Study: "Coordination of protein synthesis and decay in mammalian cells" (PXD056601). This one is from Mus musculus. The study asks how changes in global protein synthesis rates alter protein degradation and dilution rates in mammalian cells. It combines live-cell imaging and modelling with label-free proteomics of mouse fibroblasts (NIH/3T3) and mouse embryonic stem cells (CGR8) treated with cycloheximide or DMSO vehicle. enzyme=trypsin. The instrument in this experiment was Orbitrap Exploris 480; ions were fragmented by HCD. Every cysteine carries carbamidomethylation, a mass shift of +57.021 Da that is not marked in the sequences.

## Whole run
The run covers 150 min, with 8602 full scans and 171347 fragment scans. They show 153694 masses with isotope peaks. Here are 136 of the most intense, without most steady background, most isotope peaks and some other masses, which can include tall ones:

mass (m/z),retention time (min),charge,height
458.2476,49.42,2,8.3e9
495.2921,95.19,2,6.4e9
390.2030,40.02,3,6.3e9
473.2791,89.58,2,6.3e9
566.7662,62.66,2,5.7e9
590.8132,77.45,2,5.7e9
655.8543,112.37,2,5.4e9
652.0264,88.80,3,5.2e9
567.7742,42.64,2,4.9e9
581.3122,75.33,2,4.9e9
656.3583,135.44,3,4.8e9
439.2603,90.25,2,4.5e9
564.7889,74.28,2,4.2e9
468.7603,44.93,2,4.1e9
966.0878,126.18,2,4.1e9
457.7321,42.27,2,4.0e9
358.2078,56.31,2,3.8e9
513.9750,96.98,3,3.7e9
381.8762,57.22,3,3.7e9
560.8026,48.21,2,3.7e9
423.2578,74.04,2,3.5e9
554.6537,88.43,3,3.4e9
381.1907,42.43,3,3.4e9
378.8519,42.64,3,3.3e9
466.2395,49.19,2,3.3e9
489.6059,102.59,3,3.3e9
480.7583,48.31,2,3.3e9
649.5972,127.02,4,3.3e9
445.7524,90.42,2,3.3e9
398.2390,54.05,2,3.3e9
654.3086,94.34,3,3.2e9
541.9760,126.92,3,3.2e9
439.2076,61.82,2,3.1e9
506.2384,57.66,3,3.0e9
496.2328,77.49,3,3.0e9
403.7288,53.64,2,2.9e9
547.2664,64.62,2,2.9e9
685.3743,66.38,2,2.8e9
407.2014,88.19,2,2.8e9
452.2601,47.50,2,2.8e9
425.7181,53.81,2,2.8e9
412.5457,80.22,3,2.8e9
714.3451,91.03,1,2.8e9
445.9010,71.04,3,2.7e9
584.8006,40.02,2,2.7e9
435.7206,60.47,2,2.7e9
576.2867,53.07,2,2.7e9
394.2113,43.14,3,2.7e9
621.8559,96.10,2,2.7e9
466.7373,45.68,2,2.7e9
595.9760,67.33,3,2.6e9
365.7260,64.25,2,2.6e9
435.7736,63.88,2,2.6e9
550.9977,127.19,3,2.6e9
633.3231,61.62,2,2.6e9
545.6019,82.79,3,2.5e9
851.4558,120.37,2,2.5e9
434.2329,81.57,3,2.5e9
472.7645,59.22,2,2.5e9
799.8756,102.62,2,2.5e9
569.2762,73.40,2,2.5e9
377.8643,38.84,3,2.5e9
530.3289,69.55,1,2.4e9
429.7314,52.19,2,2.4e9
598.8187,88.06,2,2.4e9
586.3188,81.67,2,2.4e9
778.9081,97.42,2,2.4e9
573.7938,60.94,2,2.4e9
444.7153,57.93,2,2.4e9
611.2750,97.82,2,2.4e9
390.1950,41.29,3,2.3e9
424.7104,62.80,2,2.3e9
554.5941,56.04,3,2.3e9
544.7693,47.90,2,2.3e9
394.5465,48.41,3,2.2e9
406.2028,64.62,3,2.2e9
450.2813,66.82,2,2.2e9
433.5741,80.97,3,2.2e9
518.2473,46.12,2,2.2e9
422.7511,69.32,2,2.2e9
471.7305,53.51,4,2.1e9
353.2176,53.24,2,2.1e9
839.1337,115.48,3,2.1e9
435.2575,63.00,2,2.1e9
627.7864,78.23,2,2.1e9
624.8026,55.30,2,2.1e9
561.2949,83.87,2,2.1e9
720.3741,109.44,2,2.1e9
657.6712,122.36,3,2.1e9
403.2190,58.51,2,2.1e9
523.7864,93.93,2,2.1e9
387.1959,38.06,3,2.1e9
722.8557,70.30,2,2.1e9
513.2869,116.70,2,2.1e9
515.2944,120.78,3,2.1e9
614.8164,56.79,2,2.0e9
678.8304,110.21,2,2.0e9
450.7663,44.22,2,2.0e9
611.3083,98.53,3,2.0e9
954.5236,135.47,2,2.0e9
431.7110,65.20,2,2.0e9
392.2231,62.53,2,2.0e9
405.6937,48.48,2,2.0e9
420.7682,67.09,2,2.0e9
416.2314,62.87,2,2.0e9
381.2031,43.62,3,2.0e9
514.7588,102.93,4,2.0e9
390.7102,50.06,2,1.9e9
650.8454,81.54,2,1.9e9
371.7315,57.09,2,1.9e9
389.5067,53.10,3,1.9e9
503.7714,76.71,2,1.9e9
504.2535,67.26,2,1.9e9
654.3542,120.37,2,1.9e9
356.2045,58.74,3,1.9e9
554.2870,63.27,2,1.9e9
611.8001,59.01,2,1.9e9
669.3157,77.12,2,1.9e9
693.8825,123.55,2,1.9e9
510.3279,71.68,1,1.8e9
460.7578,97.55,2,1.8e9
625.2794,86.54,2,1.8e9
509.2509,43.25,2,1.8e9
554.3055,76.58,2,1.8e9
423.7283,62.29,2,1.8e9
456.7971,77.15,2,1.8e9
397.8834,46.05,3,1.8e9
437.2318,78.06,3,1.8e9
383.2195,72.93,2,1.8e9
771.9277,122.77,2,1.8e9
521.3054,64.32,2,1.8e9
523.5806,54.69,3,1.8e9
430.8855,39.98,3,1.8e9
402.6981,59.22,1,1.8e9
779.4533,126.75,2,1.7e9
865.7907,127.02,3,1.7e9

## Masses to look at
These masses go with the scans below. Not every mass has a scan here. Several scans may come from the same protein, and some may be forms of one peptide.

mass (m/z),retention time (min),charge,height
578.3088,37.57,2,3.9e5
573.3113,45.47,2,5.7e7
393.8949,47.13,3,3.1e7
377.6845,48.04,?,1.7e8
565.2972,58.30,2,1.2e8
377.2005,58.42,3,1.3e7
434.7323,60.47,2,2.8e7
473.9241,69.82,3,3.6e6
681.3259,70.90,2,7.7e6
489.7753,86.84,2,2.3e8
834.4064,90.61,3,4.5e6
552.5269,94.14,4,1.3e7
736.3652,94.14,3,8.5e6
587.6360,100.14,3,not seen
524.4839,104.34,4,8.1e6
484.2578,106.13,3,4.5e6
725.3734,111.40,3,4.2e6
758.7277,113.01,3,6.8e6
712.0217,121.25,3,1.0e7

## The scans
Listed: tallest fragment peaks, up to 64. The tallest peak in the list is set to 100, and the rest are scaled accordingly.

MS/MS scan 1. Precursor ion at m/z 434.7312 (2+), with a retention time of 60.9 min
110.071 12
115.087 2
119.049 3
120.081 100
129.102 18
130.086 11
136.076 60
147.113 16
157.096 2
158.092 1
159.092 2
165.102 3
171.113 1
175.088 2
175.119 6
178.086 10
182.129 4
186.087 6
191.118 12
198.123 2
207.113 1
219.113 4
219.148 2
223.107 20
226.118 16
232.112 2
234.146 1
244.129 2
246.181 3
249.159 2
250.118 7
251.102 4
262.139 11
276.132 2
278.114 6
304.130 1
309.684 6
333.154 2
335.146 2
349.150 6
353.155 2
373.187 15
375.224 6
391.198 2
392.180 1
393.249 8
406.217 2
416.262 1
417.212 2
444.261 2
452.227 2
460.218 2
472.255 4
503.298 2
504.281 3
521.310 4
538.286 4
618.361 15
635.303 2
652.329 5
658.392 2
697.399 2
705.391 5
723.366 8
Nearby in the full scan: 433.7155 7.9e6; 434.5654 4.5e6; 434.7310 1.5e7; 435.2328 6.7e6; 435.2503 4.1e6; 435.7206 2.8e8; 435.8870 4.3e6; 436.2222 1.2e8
Leading candidate: YSPQFVK
Conf.: very high
From: Glycosyltransferase 8 domain-containing protein 1 (Glt8d1, Q6NSU3)
Interpreted peaks: Imm-F at 120.081, y1-H2O at 129.102, y1-NH3 at 130.086, Imm-Y at 136.076, y1 at 147.113, internal PQ-CO at 198.123, a2 at 223.107, internal PQ at 226.118, y2 at 246.181, b2 at 251.102, internal QF at 276.132, y5(2+) at 309.684, internal PQF at 373.187, y3 at 393.249, internal SPQF at 460.218, internal PQFV at 472.255, y4-H2O at 503.298, y4-NH3 at 504.281, y4 at 521.310, y5 at 618.361, y6 at 705.391
Another precursor seems to contribute: FANYIDK, 2+, precursor 435.72. Ions: b2 at 219.113, y2 at 262.139, b3 at 333.154, y3 at 375.224, y4 at 538.286, y5 at 652.329, y6 at 723.366

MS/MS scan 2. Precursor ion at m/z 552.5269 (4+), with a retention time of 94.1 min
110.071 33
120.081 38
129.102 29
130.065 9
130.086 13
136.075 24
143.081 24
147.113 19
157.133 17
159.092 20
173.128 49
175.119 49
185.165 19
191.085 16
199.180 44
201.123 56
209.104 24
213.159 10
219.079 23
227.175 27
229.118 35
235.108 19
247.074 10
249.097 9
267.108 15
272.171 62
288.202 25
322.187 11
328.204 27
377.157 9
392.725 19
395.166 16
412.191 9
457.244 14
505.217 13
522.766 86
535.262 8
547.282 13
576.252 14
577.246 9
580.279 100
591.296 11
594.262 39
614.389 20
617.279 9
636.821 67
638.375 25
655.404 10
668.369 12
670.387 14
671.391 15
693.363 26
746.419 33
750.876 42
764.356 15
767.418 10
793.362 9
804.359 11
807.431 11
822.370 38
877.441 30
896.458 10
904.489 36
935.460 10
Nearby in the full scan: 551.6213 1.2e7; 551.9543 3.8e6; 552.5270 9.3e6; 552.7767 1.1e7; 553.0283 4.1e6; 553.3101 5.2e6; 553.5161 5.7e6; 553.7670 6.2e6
Leading candidate: EHQQALDILDMEEPINRR
Conf.: very high
From: Cell division cycle protein 16 homolog (Cdc16, Q8R349)
Interpreted peaks: Imm-H at 110.071, y1 at 175.119, internal IL-CO at 199.180, internal LD-CO at 201.123, internal DM-CO at 219.079, internal IL at 227.175, internal LD at 229.118, internal DM at 247.074, b2-H2O at 249.097, b2 at 267.108, y5(2+) at 328.204, b3-H2O at 377.157, y6(2+) at 392.725, b3 at 395.166, y7(2+) at 457.244, b4-H2O at 505.217, y8(2+) at 522.766, b5-H2O at 576.252, y9(2+) at 580.279, b5 at 594.262, y10(2+) at 636.821, y5-NH3 at 638.375, y5 at 655.404, y11(2+) at 693.363, y12(2+) at 750.876, y6-NH3 at 767.418, b7-H2O at 804.359, b7 at 822.370, y7-NH3 at 896.458, b8 at 935.460

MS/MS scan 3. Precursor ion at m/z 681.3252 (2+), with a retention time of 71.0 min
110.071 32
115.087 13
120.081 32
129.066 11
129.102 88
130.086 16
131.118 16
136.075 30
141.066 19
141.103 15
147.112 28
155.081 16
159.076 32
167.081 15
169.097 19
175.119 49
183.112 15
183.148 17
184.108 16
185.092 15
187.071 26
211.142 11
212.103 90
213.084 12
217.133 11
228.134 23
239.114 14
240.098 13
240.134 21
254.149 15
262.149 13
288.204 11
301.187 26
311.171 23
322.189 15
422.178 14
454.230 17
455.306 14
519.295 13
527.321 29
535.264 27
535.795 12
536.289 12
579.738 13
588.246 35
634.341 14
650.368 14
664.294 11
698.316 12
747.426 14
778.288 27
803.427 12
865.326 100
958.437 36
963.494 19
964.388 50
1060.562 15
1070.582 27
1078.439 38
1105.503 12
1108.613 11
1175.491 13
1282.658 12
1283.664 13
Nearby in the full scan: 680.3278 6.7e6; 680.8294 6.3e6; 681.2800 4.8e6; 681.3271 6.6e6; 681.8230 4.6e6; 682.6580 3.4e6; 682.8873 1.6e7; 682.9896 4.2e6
Leading candidate: GEDPSELATTVDK
Conf.: high
From: LEM domain-containing protein 2 (Lemd2, Q6DVA0)
Interpreted peaks: y1-H2O at 129.102, y1-NH3 at 130.086, y1 at 147.112, a2 at 159.076, b2 at 187.071, y6 at 634.341, y7 at 747.426, y9 at 963.494, y10 at 1060.562

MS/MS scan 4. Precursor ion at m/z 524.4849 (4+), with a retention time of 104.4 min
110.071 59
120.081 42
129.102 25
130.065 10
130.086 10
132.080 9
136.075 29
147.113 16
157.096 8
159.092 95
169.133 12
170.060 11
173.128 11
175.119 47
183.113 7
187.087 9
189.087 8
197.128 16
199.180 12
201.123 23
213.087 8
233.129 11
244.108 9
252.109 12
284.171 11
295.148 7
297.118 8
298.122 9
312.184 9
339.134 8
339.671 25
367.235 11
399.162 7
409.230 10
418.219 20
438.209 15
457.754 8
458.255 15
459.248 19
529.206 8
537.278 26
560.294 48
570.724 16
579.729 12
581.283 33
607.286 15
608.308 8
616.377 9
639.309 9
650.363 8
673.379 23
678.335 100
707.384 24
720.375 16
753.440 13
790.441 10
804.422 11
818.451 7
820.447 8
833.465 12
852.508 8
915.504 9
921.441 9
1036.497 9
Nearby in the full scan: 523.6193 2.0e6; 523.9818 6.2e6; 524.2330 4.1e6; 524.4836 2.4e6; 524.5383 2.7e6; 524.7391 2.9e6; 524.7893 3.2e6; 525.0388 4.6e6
Leading candidate: unassigned
Some peaks fit a peptide that may have been co-isolated: HNSVVLGWPYGWR, 3+, precursor 524.27. Ions: y1 at 175.119, b2 at 252.109, y3 at 418.219, b4 at 438.209, b5 at 537.278, y4 at 581.283, b6 at 650.363, y5 at 678.335, b7 at 707.384, y7 at 921.441

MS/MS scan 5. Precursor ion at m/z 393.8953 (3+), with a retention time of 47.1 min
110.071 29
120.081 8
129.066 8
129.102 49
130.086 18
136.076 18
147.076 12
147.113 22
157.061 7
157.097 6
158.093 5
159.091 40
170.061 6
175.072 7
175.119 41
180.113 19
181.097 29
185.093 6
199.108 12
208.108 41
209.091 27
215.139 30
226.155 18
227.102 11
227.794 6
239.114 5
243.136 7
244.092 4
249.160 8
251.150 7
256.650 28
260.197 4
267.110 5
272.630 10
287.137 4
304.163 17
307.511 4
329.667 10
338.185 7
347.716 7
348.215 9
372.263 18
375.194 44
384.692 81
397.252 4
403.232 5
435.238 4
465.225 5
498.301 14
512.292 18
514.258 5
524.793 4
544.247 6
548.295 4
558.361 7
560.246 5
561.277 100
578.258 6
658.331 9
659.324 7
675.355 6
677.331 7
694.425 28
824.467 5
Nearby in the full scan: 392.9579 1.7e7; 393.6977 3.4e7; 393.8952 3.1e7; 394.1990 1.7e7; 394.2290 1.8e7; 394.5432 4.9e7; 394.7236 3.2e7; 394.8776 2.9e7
Leading candidate: LEIEHSVPKK
Conf.: high
From: Insulin-like growth factor 2 mRNA-binding protein 1 (Igf2bp1, O88477)
Interpreted peaks: Imm-H at 110.071, y1-H2O at 129.102, y1-NH3 at 130.086, y1 at 147.113, a2 at 215.139, b2 at 243.136, y6(2+) at 348.215, y3 at 372.263, y9-H2O(2+) at 524.793, y5 at 558.361, y7 at 824.467

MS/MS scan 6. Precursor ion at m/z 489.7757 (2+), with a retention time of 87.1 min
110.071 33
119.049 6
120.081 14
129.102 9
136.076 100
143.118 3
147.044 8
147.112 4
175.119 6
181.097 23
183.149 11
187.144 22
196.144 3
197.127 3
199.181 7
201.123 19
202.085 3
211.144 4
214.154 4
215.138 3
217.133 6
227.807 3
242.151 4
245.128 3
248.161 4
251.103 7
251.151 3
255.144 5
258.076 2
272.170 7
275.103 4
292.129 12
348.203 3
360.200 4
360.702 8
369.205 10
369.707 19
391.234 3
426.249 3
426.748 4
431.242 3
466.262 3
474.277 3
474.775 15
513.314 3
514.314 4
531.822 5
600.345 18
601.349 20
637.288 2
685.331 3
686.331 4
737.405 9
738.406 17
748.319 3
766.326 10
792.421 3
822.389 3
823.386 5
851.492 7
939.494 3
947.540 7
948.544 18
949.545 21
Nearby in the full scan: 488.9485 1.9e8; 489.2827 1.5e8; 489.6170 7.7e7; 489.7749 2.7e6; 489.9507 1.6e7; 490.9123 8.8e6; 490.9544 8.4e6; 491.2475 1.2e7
Leading candidate: unassigned

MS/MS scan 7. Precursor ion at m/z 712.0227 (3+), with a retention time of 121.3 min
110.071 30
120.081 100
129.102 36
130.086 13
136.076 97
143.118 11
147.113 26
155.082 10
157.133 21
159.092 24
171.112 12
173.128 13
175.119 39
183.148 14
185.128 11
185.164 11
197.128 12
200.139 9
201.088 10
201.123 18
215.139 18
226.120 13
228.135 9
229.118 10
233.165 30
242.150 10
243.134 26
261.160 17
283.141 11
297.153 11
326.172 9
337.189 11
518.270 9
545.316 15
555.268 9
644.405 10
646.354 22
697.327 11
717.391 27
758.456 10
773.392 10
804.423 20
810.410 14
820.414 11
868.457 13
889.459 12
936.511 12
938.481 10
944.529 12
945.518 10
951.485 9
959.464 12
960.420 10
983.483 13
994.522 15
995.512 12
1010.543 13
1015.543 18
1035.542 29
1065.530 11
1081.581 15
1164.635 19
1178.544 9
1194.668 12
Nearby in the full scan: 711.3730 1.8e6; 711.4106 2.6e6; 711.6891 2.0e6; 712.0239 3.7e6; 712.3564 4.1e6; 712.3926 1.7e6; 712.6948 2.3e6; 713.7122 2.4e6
Leading candidate: unidentified

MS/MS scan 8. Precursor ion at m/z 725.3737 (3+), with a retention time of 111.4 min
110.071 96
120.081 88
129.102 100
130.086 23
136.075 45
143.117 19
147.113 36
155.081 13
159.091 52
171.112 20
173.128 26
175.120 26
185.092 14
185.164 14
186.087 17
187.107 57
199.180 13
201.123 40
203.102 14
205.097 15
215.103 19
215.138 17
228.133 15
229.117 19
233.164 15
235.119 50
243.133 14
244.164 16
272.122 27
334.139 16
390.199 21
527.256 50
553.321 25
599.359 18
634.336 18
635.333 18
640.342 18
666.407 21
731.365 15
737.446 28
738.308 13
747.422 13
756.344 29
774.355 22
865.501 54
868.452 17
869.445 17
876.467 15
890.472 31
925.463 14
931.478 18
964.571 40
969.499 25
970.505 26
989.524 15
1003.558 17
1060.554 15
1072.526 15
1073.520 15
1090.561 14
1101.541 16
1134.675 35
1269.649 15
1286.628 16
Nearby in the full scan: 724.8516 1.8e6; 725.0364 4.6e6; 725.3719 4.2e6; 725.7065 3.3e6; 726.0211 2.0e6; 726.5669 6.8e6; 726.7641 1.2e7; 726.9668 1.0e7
Leading candidate: DVGIWLKGEDPSELATTVDK isolated at M+1
Conf.: high
From: LEM domain-containing protein 2 (Lemd2, Q6DVA0)
Interpreted peaks: y1-H2O at 129.102, y1-NH3 at 130.086, y1 at 147.113, Imm-W at 159.091, a2 at 187.107, b2 at 215.103, b3 at 272.122, y6 at 634.336, y7 at 747.422, y8 at 876.467, y10 at 1060.554, y12-H2O at 1286.628

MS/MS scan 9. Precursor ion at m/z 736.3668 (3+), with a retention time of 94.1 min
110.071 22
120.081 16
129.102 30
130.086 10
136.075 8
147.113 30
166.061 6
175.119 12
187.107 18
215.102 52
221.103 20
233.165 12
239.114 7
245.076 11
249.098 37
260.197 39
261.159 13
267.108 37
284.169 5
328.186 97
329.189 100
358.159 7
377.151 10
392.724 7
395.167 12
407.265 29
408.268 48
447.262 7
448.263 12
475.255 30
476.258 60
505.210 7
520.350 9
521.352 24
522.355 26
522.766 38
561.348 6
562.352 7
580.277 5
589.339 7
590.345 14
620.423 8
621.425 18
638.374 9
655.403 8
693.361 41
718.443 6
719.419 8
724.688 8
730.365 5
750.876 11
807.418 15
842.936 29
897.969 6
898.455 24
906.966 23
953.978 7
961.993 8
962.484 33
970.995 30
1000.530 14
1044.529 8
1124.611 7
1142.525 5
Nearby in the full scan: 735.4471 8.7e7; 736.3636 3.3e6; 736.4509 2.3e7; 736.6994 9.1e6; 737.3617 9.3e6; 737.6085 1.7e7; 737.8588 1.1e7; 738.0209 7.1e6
The same neutral mass as scan 2, at another charge and at about the same time. Recurring here: that scan's b3, y1, y5, y6(2+), y8(2+), y9(2+), y11(2+) and y12(2+).
Leading candidate: EHQQALDILDMEEPINRR
Conf.: very high
From: Cell division cycle protein 16 homolog (Cdc16, Q8R349)
Interpreted peaks: Imm-H at 110.071, y1 at 175.119, a2 at 239.114, b2-H2O at 249.098, b2 at 267.108, y6(2+) at 392.724, b3 at 395.167, b4-H2O at 505.210, y8(2+) at 522.766, y9(2+) at 580.277, y5-NH3 at 638.374, y5 at 655.403, y11(2+) at 693.361, precursor-H2O(3+) at 730.365, y12(2+) at 750.876, y13(2+) at 807.418, y14(2+) at 842.936, y15-H2O(2+) at 897.969, y15-NH3(2+) at 898.455, y15(2+) at 906.966, y16-H2O(2+) at 961.993, y16-NH3(2+) at 962.484, y16(2+) at 970.995, y8 at 1044.529, y9-NH3 at 1142.525

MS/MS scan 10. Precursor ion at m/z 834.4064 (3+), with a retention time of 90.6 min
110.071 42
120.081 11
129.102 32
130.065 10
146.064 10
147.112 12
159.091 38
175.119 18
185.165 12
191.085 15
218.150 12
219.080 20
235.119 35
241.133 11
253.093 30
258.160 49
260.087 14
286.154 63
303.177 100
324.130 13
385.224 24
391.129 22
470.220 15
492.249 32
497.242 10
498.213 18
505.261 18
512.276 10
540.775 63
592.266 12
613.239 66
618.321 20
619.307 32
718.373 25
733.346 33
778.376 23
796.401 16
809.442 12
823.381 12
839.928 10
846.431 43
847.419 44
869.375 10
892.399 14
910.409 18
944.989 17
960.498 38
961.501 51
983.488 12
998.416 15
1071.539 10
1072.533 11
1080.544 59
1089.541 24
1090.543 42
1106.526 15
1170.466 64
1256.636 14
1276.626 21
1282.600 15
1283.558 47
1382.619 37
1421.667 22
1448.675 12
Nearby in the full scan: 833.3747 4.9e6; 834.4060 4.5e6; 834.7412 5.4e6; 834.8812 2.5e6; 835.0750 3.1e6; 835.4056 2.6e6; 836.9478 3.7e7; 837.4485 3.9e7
Leading candidate: SAMAHDPISPVLSDPHLDTVDQR
Conf.: very high
From: Glycosaminoglycan xylosylkinase (Fam20b, Q8VCS3)
Interpreted peaks: Imm-H at 110.071, y1 at 175.119, internal PH at 235.119, internal HD at 253.093, y2-NH3 at 286.154, y2 at 303.177, internal AHD at 324.130, a5 at 470.220, y8(2+) at 492.249, b5 at 498.213, y9(2+) at 540.775, b6 at 613.239, y5 at 618.321, y6 at 733.346, y14(2+) at 796.401, b8 at 823.381, y15(2+) at 839.928, y7 at 846.431, b9-H2O at 892.399, b9 at 910.409, y17(2+) at 944.989, y8 at 983.488, y9 at 1080.544, b11 at 1106.526, y11 at 1282.600, b14 at 1421.667
Another precursor seems to contribute: MSGDWELEVNGTEAK, 2+, precursor 833.37. Ions: y1 at 147.112, y2 at 218.150, b2 at 219.080, b4 at 391.129, y5 at 505.261, y6 at 619.307, y7 at 718.373, y8 at 847.419, y9 at 960.498, y10 at 1089.541

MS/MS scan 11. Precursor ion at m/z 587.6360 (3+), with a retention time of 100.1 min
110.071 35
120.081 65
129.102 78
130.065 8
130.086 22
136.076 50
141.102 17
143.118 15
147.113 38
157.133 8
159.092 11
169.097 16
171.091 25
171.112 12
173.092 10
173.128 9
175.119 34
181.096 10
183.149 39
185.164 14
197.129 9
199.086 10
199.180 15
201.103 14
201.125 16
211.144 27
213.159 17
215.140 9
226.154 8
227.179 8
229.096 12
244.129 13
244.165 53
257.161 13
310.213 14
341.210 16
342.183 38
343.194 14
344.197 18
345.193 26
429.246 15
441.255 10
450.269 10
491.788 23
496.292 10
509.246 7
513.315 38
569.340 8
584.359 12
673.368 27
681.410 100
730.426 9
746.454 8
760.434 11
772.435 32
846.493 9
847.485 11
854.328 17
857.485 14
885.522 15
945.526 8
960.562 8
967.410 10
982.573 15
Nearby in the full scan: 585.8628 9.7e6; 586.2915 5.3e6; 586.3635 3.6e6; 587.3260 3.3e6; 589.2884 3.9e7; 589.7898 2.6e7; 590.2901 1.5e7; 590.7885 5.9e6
Leading candidate: SCKDDTFLLPAPLQR
Conf.: high
From: TATA-box binding protein associated factor 4 (Taf4, E9QAP7)
Interpreted peaks: Imm-F at 120.081, y1 at 175.119, y4(2+) at 257.161, y6(2+) at 341.210, y4-NH3 at 496.292, y4 at 513.315, y10-H2O(2+) at 569.340, y5 at 584.359, y6 at 681.410, b7 at 854.328, b8 at 967.410

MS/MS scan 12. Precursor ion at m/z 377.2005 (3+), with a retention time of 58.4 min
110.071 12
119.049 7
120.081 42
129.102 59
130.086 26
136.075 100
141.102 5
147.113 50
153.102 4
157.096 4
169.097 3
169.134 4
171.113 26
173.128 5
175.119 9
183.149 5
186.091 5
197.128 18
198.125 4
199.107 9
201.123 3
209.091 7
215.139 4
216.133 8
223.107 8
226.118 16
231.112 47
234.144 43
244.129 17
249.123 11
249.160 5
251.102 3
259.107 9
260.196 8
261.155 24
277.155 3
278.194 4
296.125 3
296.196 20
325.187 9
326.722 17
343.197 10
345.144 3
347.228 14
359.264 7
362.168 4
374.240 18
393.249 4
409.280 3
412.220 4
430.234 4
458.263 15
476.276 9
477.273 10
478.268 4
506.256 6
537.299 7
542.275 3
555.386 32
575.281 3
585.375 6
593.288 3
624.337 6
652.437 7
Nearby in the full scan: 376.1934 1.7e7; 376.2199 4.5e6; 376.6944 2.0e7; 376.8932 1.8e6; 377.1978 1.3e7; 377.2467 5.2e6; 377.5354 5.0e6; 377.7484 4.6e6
Leading candidate: DKVYSYLNK
Conf.: very high
From: NPC intracellular cholesterol transporter 2 (Npc2, Q9Z0J0)
Interpreted peaks: y1-H2O at 129.102, y1-NH3 at 130.086, Imm-Y at 136.075, y1 at 147.113, a2 at 216.133, b2-H2O at 226.118, b2 at 244.129, y2 at 261.155, b3-H2O at 325.187, b3 at 343.197, y3 at 374.240, a4 at 478.268, b4 at 506.256, y4 at 537.299, b5-H2O at 575.281, b5 at 593.288, y5 at 624.337

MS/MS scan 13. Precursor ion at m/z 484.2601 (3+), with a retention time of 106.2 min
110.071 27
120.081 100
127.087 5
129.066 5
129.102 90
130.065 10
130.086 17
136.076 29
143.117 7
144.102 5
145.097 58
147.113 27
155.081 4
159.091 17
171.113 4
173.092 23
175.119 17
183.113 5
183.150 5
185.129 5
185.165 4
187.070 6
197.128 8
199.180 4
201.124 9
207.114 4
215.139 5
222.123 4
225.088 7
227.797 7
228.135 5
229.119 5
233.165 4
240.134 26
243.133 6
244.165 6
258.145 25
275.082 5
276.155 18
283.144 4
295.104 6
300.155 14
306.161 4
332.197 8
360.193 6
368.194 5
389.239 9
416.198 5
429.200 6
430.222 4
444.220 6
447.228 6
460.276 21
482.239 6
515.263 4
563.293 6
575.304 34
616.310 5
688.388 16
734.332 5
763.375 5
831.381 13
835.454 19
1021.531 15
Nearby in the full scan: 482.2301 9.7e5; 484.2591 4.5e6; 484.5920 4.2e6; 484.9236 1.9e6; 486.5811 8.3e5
Leading candidate: TAEKWFLDALEK
Conf.: high
From: Cell division cycle protein 16 homolog (Cdc16, Q8R349)
Interpreted peaks: Imm-F at 120.081, y1-H2O at 129.102, y1-NH3 at 130.086, a2 at 145.097, y1 at 147.113, b2-H2O at 155.081, Imm-W at 159.091, b2 at 173.092, internal AL at 185.129, internal DA at 187.070, internal LD-CO at 201.124, internal LE-CO at 215.139, internal LD at 229.119, internal LE at 243.133, y2-H2O at 258.145, y2 at 276.155, internal LDA at 300.155, y3 at 389.239, internal DALE at 429.200, internal EKW at 444.220, y4 at 460.276, internal AEKW at 515.263, y5 at 575.304, b5 at 616.310, y6 at 688.388, b6 at 763.375, y7 at 835.454, y8 at 1021.531

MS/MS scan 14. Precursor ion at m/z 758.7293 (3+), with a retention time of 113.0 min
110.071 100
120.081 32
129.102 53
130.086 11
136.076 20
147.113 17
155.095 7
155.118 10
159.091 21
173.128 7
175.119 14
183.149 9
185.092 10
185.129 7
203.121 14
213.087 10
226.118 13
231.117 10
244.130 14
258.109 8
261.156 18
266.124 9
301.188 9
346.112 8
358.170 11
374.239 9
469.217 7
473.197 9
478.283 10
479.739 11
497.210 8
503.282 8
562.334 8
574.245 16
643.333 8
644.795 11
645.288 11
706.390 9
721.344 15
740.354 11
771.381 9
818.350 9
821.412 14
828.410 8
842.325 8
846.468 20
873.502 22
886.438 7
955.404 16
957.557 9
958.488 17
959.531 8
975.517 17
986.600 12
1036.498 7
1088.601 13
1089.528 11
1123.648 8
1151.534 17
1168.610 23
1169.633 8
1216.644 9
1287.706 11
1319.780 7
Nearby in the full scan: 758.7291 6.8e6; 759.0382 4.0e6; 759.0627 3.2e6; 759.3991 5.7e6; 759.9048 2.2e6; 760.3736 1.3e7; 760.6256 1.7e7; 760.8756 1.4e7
Leading candidate: DPFHANCLPVHIGTLVELNK
Conf.: very high
From: Cell division cycle protein 16 homolog (Cdc16, Q8R349)
Interpreted peaks: Imm-H at 110.071, Imm-F at 120.081, y1-H2O at 129.102, y1-NH3 at 130.086, y1 at 147.113, a2 at 185.092, b2 at 213.087, y2-NH3 at 244.130, y2 at 261.156, y3 at 374.239, a4 at 469.217, b4 at 497.210, y4 at 503.282, y10(2+) at 562.334, b11(2+) at 644.795, b13-NH3(2+) at 721.344, b14-H2O(2+) at 771.381, b15-NH3(2+) at 828.410, b7 at 842.325, y8 at 873.502, b16(2+) at 886.438, b8 at 955.404, y9 at 986.600, y10 at 1123.648, b10 at 1151.534, y12 at 1319.780
Another precursor seems to contribute: VMAGALEGDLFIGPK, 2+, precursor 759.40. Ions: b2 at 231.117, y3 at 301.188, y8 at 846.468, y9 at 975.517, y10 at 1088.601

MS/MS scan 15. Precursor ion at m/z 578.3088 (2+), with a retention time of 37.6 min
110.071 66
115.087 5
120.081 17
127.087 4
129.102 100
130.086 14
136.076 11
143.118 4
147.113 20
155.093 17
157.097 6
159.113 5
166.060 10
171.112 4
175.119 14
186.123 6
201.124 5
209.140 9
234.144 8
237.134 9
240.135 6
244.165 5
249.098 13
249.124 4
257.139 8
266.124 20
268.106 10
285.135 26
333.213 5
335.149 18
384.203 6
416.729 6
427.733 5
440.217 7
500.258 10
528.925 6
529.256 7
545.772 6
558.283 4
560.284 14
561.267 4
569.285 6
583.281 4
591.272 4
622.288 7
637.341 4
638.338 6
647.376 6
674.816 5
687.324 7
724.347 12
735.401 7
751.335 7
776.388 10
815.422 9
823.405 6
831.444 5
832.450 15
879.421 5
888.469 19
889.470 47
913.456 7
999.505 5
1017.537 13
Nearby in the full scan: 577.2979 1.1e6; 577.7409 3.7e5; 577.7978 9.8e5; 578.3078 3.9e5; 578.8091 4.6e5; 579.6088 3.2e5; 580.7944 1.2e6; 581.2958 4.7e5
Leading candidate: GVASGHGSAVVSK
Conf.: very high
From: RIKEN cDNA 2900026A02 gene (2900026A02Rik, A0A1B0GR85)
Interpreted peaks: Imm-H at 110.071, a2 at 129.102, y1-NH3 at 130.086, y1 at 147.113, b2 at 157.097, y2 at 234.144, y3 at 333.213, y8-NH3(2+) at 384.203, y11(2+) at 500.258, y7 at 647.376, b9 at 724.347, b10 at 823.405, y11 at 999.505

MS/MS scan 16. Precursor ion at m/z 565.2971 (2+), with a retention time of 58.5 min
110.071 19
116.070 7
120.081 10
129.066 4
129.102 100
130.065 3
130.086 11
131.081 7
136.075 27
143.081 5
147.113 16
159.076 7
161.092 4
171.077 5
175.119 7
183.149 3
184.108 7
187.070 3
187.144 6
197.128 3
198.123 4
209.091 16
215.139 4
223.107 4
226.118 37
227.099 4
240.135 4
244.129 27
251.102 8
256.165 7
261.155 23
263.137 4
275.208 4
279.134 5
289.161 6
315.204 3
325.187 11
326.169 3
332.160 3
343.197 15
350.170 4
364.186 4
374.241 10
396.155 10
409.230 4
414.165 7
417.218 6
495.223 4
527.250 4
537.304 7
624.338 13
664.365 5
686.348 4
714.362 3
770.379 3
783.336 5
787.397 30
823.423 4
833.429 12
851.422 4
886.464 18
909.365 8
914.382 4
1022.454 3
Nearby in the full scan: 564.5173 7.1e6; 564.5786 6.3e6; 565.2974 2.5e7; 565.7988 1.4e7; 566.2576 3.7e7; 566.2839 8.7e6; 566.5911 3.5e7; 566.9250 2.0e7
Same neutral mass as scan 12, in a different charge state and at about the same time. The peaks in common include scan 12's b2, b3, y1, y2, y3, y4 and y5.
Leading candidate: DKVYSYLNK
Conf.: very high
From: NPC intracellular cholesterol transporter 2 (Npc2, Q9Z0J0)
Interpreted peaks: y1-H2O at 129.102, y1-NH3 at 130.086, Imm-Y at 136.075, y1 at 147.113, internal YS-CO at 223.107, b2-H2O at 226.118, b2-NH3 at 227.099, b2 at 244.129, internal YS at 251.102, y2 at 261.155, internal VY at 263.137, a3 at 315.204, b3-H2O at 325.187, b3-NH3 at 326.169, internal VYS-H2O at 332.160, b3 at 343.197, internal VYS at 350.170, internal SYL at 364.186, y3 at 374.241, internal YSY-H2O at 396.155, internal YSY at 414.165, internal YSYL at 527.250, y4 at 537.304, y5 at 624.338, y6 at 787.397, b7-H2O at 851.422, y7 at 886.464

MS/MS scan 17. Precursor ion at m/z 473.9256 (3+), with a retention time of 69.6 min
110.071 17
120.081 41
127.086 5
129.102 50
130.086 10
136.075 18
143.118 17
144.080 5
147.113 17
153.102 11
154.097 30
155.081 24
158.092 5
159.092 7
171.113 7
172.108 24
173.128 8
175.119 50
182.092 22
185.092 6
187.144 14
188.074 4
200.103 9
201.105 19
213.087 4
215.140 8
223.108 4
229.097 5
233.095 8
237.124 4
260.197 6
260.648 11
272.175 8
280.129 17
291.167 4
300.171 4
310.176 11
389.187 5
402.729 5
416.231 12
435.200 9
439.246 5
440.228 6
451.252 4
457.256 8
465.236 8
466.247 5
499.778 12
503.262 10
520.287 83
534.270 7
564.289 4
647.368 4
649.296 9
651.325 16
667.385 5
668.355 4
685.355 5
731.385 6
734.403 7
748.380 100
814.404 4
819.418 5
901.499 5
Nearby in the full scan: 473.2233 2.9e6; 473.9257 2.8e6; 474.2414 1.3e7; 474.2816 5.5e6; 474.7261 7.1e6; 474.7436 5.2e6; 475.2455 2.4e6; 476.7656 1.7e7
Leading candidate: GLSYPPHAGPGPLR isolated at M+1
Conf.: moderate
From: LEM domain-containing protein 2 (Lemd2, Q6DVA0), if the peptide is right
Interpreted peaks: Imm-H at 110.071, Imm-Y at 136.075, a2 at 143.118, b2-H2O at 153.102, y1-NH3 at 158.092, b2 at 171.113, y1 at 175.119, y8(2+) at 402.729, y9(2+) at 451.252, y10(2+) at 499.778, y7 at 667.385, y9 at 901.499

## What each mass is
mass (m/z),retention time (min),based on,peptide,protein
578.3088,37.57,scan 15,GVASGHGSAVVSK,RIKEN cDNA 2900026A02 gene (A0A1B0GR85)
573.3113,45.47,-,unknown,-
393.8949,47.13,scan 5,LEIEHSVPKK,Igf2bp1
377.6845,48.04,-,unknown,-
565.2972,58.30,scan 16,DKVYSYLNK,Npc2
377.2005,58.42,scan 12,DKVYSYLNK,Npc2
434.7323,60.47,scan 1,YSPQFVK,Glt8d1
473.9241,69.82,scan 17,GLSYPPHAGPGPLR isolated at M+1 (uncertain),"Lemd2, if the peptide is right"
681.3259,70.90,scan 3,GEDPSELATTVDK,Lemd2
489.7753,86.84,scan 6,unknown,-
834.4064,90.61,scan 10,SAMAHDPISPVLSDPHLDTVDQR,Fam20b
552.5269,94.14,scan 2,EHQQALDILDMEEPINRR,Cdc16
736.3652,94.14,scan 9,EHQQALDILDMEEPINRR,Cdc16
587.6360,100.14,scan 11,SCKDDTFLLPAPLQR,Taf4
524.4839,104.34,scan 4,unknown,-
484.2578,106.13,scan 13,TAEKWFLDALEK,Cdc16
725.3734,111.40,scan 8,DVGIWLKGEDPSELATTVDK isolated at M+1,Lemd2
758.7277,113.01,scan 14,DPFHANCLPVHIGTLVELNK,Cdc16
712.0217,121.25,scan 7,unknown,-

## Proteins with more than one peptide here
- Scans 2, 9, 13 and 14: 3 peptides of Cell division cycle protein 16 homolog (Cdc16, Q8R349). These scans cover residues 85-102, 261-280 and 420-431 of its 620 residues.
- Scans 3 and 8: 2 peptides of LEM domain-containing protein 2 (Lemd2, Q6DVA0). These scans cover residues 341-360 of its 511 residues. Scan 17 may belong here too.